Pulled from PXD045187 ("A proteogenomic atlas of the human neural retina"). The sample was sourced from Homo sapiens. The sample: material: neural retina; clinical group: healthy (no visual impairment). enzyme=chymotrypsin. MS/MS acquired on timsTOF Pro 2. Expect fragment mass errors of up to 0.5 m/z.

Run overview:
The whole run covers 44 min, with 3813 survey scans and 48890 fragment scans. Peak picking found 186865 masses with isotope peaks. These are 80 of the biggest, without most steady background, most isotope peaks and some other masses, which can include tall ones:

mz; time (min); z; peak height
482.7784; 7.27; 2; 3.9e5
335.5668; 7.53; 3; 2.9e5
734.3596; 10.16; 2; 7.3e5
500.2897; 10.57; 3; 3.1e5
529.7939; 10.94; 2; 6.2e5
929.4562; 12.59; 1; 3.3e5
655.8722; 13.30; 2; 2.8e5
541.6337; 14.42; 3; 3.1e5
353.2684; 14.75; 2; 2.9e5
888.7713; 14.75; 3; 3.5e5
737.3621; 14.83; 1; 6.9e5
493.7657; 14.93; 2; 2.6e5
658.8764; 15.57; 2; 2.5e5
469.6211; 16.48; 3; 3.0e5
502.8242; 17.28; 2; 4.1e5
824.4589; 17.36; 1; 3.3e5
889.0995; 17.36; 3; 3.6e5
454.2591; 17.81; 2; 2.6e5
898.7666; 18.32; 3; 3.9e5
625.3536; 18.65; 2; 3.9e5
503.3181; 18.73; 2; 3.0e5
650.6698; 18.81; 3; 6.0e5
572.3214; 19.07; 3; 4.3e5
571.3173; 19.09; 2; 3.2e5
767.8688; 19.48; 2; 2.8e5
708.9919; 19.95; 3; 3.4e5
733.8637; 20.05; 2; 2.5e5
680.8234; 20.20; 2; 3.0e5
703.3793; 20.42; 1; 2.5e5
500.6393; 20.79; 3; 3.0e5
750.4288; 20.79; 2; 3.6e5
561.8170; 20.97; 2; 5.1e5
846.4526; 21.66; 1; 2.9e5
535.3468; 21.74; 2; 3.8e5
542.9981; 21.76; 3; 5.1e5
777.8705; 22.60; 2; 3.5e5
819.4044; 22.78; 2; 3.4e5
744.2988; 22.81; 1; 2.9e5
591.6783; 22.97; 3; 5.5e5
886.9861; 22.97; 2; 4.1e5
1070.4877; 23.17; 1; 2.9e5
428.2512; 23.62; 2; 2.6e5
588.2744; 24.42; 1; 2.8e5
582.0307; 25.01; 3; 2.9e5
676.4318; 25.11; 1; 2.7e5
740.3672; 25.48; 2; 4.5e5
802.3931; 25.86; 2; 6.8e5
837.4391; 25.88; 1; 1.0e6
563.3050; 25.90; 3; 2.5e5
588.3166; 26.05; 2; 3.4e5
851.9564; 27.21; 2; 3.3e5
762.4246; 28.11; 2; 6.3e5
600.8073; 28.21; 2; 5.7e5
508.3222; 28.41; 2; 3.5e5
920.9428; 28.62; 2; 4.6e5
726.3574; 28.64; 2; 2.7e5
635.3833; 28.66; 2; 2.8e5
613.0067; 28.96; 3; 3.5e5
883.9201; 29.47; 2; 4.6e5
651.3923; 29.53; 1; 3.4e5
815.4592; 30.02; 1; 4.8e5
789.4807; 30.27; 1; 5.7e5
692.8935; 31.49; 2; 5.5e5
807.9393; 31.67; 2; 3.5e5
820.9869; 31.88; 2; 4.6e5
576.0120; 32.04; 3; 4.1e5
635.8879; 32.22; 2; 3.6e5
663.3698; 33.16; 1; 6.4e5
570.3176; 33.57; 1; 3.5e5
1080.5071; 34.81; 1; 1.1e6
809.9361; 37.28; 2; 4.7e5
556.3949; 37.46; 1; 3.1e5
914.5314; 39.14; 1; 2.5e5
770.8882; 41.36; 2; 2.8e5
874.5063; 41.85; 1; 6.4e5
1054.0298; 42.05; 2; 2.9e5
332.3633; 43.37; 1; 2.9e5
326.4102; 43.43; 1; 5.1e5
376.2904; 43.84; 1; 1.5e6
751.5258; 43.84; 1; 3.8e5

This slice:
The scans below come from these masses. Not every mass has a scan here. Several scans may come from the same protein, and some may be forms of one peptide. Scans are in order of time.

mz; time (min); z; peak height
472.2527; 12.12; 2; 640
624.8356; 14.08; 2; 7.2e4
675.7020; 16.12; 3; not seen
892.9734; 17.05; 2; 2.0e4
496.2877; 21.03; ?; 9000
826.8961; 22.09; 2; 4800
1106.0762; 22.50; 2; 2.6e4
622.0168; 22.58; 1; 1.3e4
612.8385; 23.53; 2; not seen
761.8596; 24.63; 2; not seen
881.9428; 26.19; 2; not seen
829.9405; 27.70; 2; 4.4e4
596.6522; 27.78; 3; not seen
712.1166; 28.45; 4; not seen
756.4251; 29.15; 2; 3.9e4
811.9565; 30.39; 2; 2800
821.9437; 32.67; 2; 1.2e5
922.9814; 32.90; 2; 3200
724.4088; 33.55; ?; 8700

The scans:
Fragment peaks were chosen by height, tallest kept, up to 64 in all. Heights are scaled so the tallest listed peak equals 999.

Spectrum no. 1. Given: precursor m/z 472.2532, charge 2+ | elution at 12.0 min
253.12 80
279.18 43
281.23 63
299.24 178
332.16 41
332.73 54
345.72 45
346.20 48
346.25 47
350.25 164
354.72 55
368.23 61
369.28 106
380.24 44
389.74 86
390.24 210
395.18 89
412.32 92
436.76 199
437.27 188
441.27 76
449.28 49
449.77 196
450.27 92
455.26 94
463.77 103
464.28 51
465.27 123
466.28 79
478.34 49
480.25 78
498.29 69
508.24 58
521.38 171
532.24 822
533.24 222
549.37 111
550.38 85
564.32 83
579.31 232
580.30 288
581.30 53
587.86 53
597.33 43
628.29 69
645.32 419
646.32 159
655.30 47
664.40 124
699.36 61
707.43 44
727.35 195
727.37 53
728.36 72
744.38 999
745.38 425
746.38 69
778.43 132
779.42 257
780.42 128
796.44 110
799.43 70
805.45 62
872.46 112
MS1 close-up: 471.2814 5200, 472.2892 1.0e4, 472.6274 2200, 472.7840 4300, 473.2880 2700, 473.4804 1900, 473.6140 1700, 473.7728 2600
Putative peptide: AKVIHDNF
Certainty: 99%
Peaks accounted for: b3-H2O 281.23 | b3 299.24 | y3 395.18 | b4 412.32 | y7^2+ 436.76 | a5 521.38 | y4 532.24 | y4 iso1 533.24 | b5 549.37 | y5-NH3 628.29 | y5 645.32 | y5 iso1 646.32 | b6 664.40 | y6-NH3 727.35 | y6 744.38 | y6 iso1 745.38 | b7 778.43 | y7 872.46

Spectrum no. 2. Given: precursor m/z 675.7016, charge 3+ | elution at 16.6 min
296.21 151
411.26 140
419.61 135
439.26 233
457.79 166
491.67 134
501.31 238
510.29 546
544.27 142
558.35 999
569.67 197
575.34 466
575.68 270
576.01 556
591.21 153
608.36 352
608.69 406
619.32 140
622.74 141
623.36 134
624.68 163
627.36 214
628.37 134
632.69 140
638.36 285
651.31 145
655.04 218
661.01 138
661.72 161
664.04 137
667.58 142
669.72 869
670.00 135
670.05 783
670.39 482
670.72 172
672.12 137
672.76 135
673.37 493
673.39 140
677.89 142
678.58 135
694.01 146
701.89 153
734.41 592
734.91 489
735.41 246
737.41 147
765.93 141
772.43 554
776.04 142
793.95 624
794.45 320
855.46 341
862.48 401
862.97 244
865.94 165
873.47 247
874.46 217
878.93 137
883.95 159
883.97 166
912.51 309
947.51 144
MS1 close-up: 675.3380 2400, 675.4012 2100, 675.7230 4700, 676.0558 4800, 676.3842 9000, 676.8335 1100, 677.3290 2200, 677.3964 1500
Putative peptide: TTVHAITATQKTVDGPSGKL
Certainty: 99%
Peaks accounted for: a4 or y12^3+ 411.26 | b4 439.26 | y5 501.31 | b5 510.29 | y6 558.35 | y17^3+ 575.34 | y18^3+ 608.69 | b6 623.36 | b12^2+ 627.36 | y13^2+ 651.31 | prec-H2O^3+ 669.72 | y7 673.37 | y14^2+ 701.89 | b14^2+ 734.41 | y8 772.43 | y16^2+ 793.95 | y17^2+ 862.48 | y9 873.47 | b18^2+ 883.95 | b19^2+ 947.51

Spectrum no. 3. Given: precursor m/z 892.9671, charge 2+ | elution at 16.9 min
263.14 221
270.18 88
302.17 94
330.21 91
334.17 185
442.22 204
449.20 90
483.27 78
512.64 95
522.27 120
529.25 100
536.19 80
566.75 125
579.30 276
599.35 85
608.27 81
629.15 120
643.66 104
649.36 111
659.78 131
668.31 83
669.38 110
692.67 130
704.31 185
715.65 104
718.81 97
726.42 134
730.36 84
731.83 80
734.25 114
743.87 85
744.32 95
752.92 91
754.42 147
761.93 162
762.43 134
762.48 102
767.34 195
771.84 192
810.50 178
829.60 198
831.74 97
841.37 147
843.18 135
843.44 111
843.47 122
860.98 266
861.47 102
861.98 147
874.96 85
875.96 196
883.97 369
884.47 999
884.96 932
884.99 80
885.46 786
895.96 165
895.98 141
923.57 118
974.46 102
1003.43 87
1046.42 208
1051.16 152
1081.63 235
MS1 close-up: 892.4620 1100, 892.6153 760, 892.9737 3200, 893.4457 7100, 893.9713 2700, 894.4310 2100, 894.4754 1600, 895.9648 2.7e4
Putative peptide: QGGAKRVIISAPSADAPM[+15.9949]
Certainty: 90%
Peaks accounted for: y2 263.14 | y3 334.17 | b5 442.22 | y4 449.20 | a7 669.38 | y7 704.31 | b8 810.50 | prec-H2O^2+ 883.97 | b9 923.57 | b11 1081.63

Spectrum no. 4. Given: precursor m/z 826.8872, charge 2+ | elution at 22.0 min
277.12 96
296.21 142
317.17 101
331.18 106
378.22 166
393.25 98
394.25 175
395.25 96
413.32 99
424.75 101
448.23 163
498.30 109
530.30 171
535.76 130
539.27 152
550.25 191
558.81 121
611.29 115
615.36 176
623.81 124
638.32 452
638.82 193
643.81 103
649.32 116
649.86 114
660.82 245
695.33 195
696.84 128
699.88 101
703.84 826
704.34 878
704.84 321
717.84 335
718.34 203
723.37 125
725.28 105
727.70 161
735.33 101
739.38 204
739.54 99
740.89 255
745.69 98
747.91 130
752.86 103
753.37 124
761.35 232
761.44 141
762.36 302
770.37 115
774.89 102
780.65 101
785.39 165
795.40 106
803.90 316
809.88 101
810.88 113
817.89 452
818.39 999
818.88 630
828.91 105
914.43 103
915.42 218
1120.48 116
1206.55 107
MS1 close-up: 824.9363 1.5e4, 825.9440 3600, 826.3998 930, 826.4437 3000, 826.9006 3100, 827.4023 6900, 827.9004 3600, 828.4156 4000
Putative peptide: FVMGVNHEKYDNSL
Certainty: 99%
Peaks accounted for: b3 378.22 | y4 448.23 | y5 611.29 | y11^2+ 638.32 | y12^2+ 703.84 | b12^2+ 717.84 | y6 739.38 | b7 785.39 | prec-H2O^2+ 817.89 | b8 914.43

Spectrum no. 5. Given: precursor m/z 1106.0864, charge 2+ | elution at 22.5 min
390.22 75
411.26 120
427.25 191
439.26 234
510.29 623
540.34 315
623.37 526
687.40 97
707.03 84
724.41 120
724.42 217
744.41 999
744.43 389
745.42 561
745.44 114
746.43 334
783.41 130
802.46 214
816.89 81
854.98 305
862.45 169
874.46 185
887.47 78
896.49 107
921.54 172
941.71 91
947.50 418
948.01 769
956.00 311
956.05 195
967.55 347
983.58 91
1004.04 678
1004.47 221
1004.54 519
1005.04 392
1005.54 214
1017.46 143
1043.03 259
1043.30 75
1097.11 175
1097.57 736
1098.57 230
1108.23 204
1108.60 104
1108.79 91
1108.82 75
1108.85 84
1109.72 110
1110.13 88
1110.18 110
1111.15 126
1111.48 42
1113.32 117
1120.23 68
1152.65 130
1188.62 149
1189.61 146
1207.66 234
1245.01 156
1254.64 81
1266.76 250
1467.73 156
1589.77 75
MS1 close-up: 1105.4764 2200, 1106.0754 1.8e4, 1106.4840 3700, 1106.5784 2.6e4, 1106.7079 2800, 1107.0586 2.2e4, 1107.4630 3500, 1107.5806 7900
Against scan 2, the neutral mass is about 186.08 Da heavier. Shared peaks include that scan's b4, b5, b6 and b19^2+. Moved by the same mass, divided by the ion's charge: scan 2's y5 to 687.40 (y6 here), y6 to 744.41 (y7 here), y16^2+ to 887.47 (y17^2+ here), y17^2+ to 956.00 (y18^2+ here).
Putative peptide: TTVHAITATQKTVDGPSGKLW
Certainty: 99%
Peaks accounted for: a4 411.26 | b4 439.26 | b5 510.29 | b6 623.37 | y6 687.40 | b7 724.42 | y7 744.41 | b17^2+ 854.98 | y17^2+ 887.47 | b9 896.49 | b19^2+ 947.50 | y18^2+ 956.00 | b20^2+ 1004.04 | prec-H2O^2+ 1097.57 | b11 1152.65 | b14 1467.73

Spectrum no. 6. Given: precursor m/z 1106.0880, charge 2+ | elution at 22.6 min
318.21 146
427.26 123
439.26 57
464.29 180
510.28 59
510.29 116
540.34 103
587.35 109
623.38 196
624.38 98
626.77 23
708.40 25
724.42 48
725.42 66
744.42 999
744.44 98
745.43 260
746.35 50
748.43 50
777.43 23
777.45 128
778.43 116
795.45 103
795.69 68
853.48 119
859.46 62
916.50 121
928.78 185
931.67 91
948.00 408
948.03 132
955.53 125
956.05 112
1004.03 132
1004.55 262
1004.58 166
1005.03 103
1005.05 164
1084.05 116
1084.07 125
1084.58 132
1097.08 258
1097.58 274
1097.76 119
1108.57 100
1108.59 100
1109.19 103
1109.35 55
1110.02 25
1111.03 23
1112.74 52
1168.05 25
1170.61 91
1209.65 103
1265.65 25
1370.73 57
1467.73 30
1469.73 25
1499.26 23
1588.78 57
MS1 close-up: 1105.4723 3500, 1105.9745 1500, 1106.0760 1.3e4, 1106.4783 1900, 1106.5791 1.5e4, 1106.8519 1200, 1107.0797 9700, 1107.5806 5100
The same precursor as scan 5 and at about the same time. Recurring here: scan 5's b5, b6, b7, b14, b19^2+, b20^2+, y7 and y18^2+.
Putative peptide: TTVHAITATQKTVDGPSGKLW
Certainty: 99%
Peaks accounted for: y2 318.21 | b4 439.26 | b5 510.29 | b6 623.38 | b6 iso1 624.38 | b7 724.42 | y7 744.42 | b8-H2O 777.45 | b8 795.45 | y8 859.46 | b19^2+ 948.00 | y18^2+ 955.53 | b20^2+ 1004.03 | y19^2+ 1005.05 | prec-H2O^2+ 1097.08 | y11-NH3 1170.61 | b14 1467.73 | y14-H2O 1469.73 | y15 1588.78

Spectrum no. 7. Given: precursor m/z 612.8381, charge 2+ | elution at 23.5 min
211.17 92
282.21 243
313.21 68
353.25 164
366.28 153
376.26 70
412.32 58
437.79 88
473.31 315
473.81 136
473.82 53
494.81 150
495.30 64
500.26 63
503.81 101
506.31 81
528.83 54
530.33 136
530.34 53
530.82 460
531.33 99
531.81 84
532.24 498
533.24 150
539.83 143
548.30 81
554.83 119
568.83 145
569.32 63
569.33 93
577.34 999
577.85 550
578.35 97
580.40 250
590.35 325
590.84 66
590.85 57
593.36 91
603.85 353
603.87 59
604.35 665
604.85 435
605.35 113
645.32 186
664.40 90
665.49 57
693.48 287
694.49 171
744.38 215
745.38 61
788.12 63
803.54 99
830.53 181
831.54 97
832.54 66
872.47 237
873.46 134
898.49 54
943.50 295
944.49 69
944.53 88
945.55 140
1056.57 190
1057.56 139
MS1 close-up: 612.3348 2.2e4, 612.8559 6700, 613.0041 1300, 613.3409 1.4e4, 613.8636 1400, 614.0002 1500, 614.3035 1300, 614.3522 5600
Against scan 1, this peptide measures about 281.17 Da heavier. Shared peaks include scan 1's y4, y5, y6 and y7. Shifted by that mass, divided by the ion's charge: scan 1's b3 to 580.40 (b6 here), b4 to 693.48 (b7 here), b5 to 830.53 (b8 here), b6 to 945.55 (b9 here), y7^2+ to 577.34 (y10^2+ here).
Putative peptide: APLAKVIHDNF
Certainty: 99%
Peaks accounted for: b3 282.21 | b4 353.25 | b9^2+ 473.31 | y9^2+ 528.83 | b10^2+ 530.33 | y4 532.24 | y4 iso1 533.24 | y10^2+ 577.34 | b6 580.40 | prec-H2O^2+ 603.85 | y5 645.32 | b7 693.48 | b7 iso1 694.49 | y6 744.38 | y6 iso1 745.38 | b8 830.53 | b8 iso1 831.54 | y7 872.47 | y7 iso1 873.46 | y8 943.50 | y8 iso1 944.49 | b9 945.55 | y9 1056.57 | y9 iso1 1057.56

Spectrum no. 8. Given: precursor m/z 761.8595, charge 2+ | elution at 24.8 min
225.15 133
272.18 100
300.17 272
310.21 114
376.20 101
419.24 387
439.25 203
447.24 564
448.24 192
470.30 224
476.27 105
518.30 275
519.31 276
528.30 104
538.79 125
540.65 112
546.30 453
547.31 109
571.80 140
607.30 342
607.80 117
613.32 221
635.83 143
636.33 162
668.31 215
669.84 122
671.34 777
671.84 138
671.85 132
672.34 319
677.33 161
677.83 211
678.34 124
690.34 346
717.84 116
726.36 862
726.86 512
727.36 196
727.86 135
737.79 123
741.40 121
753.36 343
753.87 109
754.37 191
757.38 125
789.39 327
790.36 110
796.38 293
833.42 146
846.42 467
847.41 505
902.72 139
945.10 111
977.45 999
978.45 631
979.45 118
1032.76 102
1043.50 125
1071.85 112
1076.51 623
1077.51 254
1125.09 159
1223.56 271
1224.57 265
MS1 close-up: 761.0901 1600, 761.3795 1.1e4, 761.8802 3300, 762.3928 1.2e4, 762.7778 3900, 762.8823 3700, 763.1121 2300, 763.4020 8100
Putative peptide: APMFVMGVNHEKY
Certainty: 99%
Peaks accounted for: a3 272.18 | b3 300.17 | y2 310.21 | a4 419.24 | y3 439.25 | b4 447.24 | b4 iso1 448.24 | a5 518.30 | b5-H2O 528.30 | y9^2+ 538.79 | b5 546.30 | b5 iso1 547.31 | b11^2+ 607.30 | b12^2+ 671.34 | b6 677.33 | y11^2+ 677.83 | y5 690.34 | y12^2+ 726.36 | y6 789.39 | y6 iso1 790.36 | b8 833.42 | y7 846.42 | y8 977.45 | y8 iso1 978.45 | y9 1076.51 | y9 iso1 1077.51 | y10 1223.56

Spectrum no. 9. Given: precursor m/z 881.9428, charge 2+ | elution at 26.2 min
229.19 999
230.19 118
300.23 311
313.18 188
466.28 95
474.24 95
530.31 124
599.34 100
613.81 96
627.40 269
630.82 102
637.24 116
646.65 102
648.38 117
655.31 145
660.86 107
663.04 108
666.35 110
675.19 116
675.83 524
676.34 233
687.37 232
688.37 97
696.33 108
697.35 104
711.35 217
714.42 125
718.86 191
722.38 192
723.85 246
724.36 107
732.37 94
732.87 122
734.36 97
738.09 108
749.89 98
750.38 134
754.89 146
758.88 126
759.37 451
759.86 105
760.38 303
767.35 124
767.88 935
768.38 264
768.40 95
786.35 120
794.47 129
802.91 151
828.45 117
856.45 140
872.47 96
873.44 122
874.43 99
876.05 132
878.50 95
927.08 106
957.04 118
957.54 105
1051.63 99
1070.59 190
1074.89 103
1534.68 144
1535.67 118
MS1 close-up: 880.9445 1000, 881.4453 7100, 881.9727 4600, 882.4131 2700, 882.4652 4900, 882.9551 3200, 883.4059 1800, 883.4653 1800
Putative peptide: KIISNASC[+57.0215]TTNC[+57.0215]LAPL
Certainty: 90%
Peaks accounted for: y2 229.19 | y3 300.23 | a6 599.34 | b6 627.40 | b12^2+ 675.83 | y6 687.37 | y6 iso1 688.37 | b7-H2O 696.33 | b7 714.42 | b13^2+ 732.37 | b14^2+ 767.88 | b8-H2O 856.45 | y8-NH3 872.47 | b9-H2O 957.54 | b14 1534.68 | b14 iso1 1535.67

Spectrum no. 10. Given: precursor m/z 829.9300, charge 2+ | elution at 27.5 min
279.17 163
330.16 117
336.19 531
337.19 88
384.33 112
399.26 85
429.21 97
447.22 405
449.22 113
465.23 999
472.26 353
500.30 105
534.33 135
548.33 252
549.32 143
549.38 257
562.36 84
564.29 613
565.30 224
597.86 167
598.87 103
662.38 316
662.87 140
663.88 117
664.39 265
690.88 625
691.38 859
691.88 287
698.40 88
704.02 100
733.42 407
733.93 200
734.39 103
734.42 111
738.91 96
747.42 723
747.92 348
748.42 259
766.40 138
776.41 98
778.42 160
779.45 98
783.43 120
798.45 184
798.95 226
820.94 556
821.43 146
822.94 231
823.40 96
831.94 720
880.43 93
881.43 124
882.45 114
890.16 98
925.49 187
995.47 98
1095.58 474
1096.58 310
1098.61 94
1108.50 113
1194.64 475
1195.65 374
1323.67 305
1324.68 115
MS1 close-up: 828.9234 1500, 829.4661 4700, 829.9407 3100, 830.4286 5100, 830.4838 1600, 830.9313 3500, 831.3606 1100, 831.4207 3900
Relative to scan 1, the neutral mass is about 715.35 Da heavier. Recurring here: that scan's b5, b6 and b7.
Putative peptide: AKVIHDNFGIVEGLM[+15.9949]
Certainty: 99%
Peaks accounted for: y2 279.17 | y3 336.19 | a4 384.33 | y4-H2O 447.22 | y4 465.23 | b10^2+ 548.33 | b5 549.38 | y5 564.29 | y5 iso1 565.30 | b11^2+ 597.86 | b12^2+ 662.38 | b6 664.39 | b13^2+ 690.88 | y7 734.42 | b14^2+ 747.42 | b7 778.42 | b7 iso1 779.45 | prec-H2O^2+ 820.94 | y8 881.43 | b8 925.49 | y9 995.47 | b10 1095.58 | b10 iso1 1096.58 | b11 1194.64 | b11 iso1 1195.65 | b12 1323.67 | b12 iso1 1324.68

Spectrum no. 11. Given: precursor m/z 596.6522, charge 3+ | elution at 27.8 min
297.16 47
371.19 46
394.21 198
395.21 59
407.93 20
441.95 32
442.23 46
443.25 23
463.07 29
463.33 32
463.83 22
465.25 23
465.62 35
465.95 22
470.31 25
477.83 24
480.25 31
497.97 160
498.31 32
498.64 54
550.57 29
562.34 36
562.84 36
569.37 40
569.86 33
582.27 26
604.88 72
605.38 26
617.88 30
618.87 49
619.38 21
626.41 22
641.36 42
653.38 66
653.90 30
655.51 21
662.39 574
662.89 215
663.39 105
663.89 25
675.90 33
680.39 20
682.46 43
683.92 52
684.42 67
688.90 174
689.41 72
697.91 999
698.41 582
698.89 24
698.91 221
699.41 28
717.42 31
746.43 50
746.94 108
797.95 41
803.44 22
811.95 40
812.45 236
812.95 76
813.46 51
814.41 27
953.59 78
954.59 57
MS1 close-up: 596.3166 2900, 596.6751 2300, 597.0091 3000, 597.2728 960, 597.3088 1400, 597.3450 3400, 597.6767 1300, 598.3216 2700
Putative peptide: GGAKRVIISAPSADAPMF
Certainty: 99%
Peaks accounted for: y3 394.21 | y3 iso1 395.21 | y4 465.25 | b5 470.31 | b16^3+ 497.97 | b14^2+ 662.39 | b7 682.46 | b15-H2O^2+ 688.90 | b15^2+ 697.91 | b10 953.59 | b10 iso1 954.59

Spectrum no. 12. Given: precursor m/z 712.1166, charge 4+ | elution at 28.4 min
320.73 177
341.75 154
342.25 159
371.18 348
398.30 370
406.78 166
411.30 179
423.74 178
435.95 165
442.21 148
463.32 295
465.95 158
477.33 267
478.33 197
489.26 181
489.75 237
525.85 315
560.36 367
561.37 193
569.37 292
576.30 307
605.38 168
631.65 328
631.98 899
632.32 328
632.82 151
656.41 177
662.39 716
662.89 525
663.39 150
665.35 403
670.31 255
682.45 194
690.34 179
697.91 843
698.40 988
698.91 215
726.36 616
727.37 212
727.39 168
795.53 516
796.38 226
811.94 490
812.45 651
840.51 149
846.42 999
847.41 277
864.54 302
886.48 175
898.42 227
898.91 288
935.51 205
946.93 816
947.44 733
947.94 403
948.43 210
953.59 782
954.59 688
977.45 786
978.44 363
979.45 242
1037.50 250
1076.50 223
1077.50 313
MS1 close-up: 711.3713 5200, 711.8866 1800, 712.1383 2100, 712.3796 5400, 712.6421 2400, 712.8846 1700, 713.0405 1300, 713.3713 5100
Compared with scan 11, the neutral mass is about 1057.50 Da heavier. Shared peaks include that scan's b7, b10, b14^2+ and b15^2+.
Putative peptide: GGAKRVIISAPSADAPMFVMGVNHEKY
Certainty: 99%
Peaks accounted for: b7^2+ 341.75 | b8^2+ 398.30 | y7^2+ 423.74 | b10^2+ 477.33 | y8^2+ 489.26 | b11^2+ 525.85 | b6 569.37 | y4 576.30 | y17^3+ 631.98 | b14^2+ 662.39 | b7 682.45 | y5 690.34 | b15^2+ 697.91 | b8 795.53 | b8 iso1 796.38 | b17^2+ 811.94 | y7 846.42 | y7 iso1 847.41 | y16^2+ 898.42 | y17^2+ 946.93 | b10 953.59 | y8 977.45 | y8 iso1 978.44 | y9 1076.50

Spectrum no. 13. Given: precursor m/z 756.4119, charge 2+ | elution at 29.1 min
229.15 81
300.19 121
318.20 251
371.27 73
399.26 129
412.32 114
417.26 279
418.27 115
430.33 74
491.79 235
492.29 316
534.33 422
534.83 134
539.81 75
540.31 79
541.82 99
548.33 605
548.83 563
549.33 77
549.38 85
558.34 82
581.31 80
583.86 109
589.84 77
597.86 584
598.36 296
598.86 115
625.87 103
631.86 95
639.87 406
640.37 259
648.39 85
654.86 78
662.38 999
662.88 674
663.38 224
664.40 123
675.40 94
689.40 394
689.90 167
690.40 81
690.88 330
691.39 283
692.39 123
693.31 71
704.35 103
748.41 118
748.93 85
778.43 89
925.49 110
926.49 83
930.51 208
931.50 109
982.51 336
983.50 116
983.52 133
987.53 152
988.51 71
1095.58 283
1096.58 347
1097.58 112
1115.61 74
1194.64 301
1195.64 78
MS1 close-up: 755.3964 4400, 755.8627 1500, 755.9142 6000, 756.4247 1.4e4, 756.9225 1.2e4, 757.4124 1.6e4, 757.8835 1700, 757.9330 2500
Against scan 1, the neutral mass is about 568.32 Da heavier. Recurring here: scan 1's b4, b5, b6 and b7.
Putative peptide: AKVIHDNFGIVEGL
Certainty: 99%
Peaks accounted for: y3-H2O 300.19 | y3 318.20 | y4-H2O 399.26 | b4 412.32 | y4 417.26 | b9^2+ 491.79 | b10^2+ 548.33 | b5 549.38 | b11^2+ 597.86 | b12^2+ 662.38 | b6 664.40 | b13^2+ 690.88 | b7 778.43 | b8 925.49 | b8 iso1 926.49 | b9 982.51 | b9 iso1 983.50 | b10 1095.58 | b11 1194.64

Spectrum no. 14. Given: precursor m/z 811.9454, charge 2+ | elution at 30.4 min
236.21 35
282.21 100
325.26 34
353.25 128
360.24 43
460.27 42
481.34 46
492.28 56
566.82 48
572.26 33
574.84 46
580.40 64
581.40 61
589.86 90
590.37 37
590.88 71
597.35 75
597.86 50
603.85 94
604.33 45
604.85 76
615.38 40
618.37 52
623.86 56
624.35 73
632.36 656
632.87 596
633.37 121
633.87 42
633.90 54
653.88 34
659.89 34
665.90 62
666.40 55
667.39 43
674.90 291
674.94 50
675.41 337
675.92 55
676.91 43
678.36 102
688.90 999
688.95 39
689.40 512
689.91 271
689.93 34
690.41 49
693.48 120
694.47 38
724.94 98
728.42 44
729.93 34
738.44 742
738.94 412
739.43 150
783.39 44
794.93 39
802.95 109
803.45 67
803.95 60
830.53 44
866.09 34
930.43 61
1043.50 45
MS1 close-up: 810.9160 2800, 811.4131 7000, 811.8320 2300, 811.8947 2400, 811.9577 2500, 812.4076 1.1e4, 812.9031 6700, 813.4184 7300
Relative to scan 7, the neutral mass is about 398.21 Da heavier. Shared peaks include that scan's b3, b4, b6, b7 and b8. Moved by the same mass: scan 7's y4 to 930.43 (y8 here), y5 to 1043.50 (y9 here).
Putative peptide: APLAKVIHDNFGIVE
Certainty: 99%
Peaks accounted for: b3 282.21 | a4 325.26 | b4 353.25 | y3 360.24 | b5 481.34 | b6 580.40 | b11^2+ 603.85 | b12^2+ 632.36 | b7-H2O 675.41 | y6 678.36 | b13^2+ 688.90 | b7 693.48 | b7 iso1 694.47 | b14^2+ 738.44 | prec-H2O^2+ 802.95 | b8 830.53 | y8 930.43 | y9 1043.50

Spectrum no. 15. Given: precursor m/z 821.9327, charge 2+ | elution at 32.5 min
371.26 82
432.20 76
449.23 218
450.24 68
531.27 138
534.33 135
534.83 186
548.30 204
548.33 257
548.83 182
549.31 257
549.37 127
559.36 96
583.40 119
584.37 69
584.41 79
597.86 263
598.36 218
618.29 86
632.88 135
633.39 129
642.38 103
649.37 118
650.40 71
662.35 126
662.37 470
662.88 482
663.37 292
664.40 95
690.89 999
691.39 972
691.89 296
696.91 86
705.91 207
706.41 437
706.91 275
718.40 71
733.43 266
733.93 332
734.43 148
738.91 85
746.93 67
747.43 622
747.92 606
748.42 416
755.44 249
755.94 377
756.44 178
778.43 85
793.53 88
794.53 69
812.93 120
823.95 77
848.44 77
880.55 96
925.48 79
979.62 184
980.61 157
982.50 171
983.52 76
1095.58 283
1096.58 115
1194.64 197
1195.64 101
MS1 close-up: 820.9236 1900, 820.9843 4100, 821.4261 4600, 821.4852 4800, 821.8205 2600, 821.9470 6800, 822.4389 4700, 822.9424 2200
Against scan 10, the neutral mass is about 15.99 Da lighter. The peaks in common include that scan's b6, b7, b8, b10, b11, b12^2+, b13^2+ and b14^2+. Shifted by that mass: scan 10's y4 to 449.23, y5 to 548.33, y7 to 718.40, y9 to 979.62.
Putative peptide: AKVIHDNFGIVEGLM
Certainty: 99%
Peaks accounted for: y4-NH3 432.20 | y4 449.23 | y4 iso1 450.24 | b5-H2O or y5-NH3 531.27 | y5 548.33 | b5 549.31 | b12^2+ 662.37 | b6 664.40 | b13^2+ 690.89 | y7 718.40 | b14^2+ 747.43 | b7 778.43 | prec-H2O^2+ 812.93 | y8-NH3 848.44 | b8 925.48 | y9 979.62 | b9 982.50 | b9 iso1 983.52 | b10 1095.58 | b10 iso1 1096.58 | b11 1194.64 | b11 iso1 1195.64

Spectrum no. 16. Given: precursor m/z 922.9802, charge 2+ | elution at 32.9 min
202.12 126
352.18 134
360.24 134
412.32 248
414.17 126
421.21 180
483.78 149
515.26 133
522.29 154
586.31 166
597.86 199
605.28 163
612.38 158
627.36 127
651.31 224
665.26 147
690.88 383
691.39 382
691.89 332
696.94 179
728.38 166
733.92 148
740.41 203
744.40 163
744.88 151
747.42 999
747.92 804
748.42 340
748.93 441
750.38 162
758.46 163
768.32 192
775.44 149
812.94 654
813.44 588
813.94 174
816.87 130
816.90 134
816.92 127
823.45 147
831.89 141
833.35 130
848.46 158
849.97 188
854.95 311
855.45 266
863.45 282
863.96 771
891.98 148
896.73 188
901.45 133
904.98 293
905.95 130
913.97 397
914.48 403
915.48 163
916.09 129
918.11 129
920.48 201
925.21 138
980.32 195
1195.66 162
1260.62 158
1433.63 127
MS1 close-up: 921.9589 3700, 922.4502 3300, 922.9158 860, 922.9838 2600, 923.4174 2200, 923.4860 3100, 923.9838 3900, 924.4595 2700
Relative to scan 15, the neutral mass is about 202.10 Da heavier. Shared peaks include scan 15's b13^2+ and b14^2+. Shifted by that mass: scan 15's y4 to 651.31 (y6 here), y5 to 750.38 (y7 here), y7 to 920.48 (y9 here).
Putative peptide: AKVIHDNFGIVEGLMTT
Certainty: 99%
Peaks accounted for: y3 352.18 | b4 412.32 | y5 522.29 | y6 651.31 | b13^2+ 690.88 | b14^2+ 747.42 | y7 750.38 | b15^2+ 812.94 | y15^2+ 823.45 | y8 863.45 | prec-H2O^2+ 913.97 | y9 920.48 | y13 1433.63

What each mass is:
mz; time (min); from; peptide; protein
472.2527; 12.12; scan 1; AKVIHDNF; GAPDH
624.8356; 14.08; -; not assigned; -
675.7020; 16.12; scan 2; TTVHAITATQKTVDGPSGKL; GAPDH
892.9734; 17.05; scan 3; QGGAKRVIISAPSADAPM[+15.9949]; GAPDH
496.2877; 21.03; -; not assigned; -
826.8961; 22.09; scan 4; FVMGVNHEKYDNSL; GAPDH
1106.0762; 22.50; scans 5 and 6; TTVHAITATQKTVDGPSGKLW; GAPDH
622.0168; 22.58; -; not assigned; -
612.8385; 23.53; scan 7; APLAKVIHDNF; GAPDH
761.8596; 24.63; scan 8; APMFVMGVNHEKY; GAPDH
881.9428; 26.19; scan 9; KIISNASC[+57.0215]TTNC[+57.0215]LAPL; GAPDH
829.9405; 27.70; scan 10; AKVIHDNFGIVEGLM[+15.9949]; GAPDH
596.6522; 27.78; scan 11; GGAKRVIISAPSADAPMF; GAPDH
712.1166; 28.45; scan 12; GGAKRVIISAPSADAPMFVMGVNHEKY; GAPDH
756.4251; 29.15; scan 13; AKVIHDNFGIVEGL; GAPDH
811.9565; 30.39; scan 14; APLAKVIHDNFGIVE; GAPDH
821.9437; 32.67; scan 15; AKVIHDNFGIVEGLM; GAPDH
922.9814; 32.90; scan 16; AKVIHDNFGIVEGLMTT; GAPDH
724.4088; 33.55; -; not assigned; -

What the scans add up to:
- Scans 1, 2, 3, 4, 5, 6, 7, 8, 9, 10, 11, 12, 13, 14, 15 and 16: 14 peptides of Glyceraldehyde-3-phosphate dehydrogenase (GAPDH, P04406). These scans cover residues 113-196 of its 335 residues.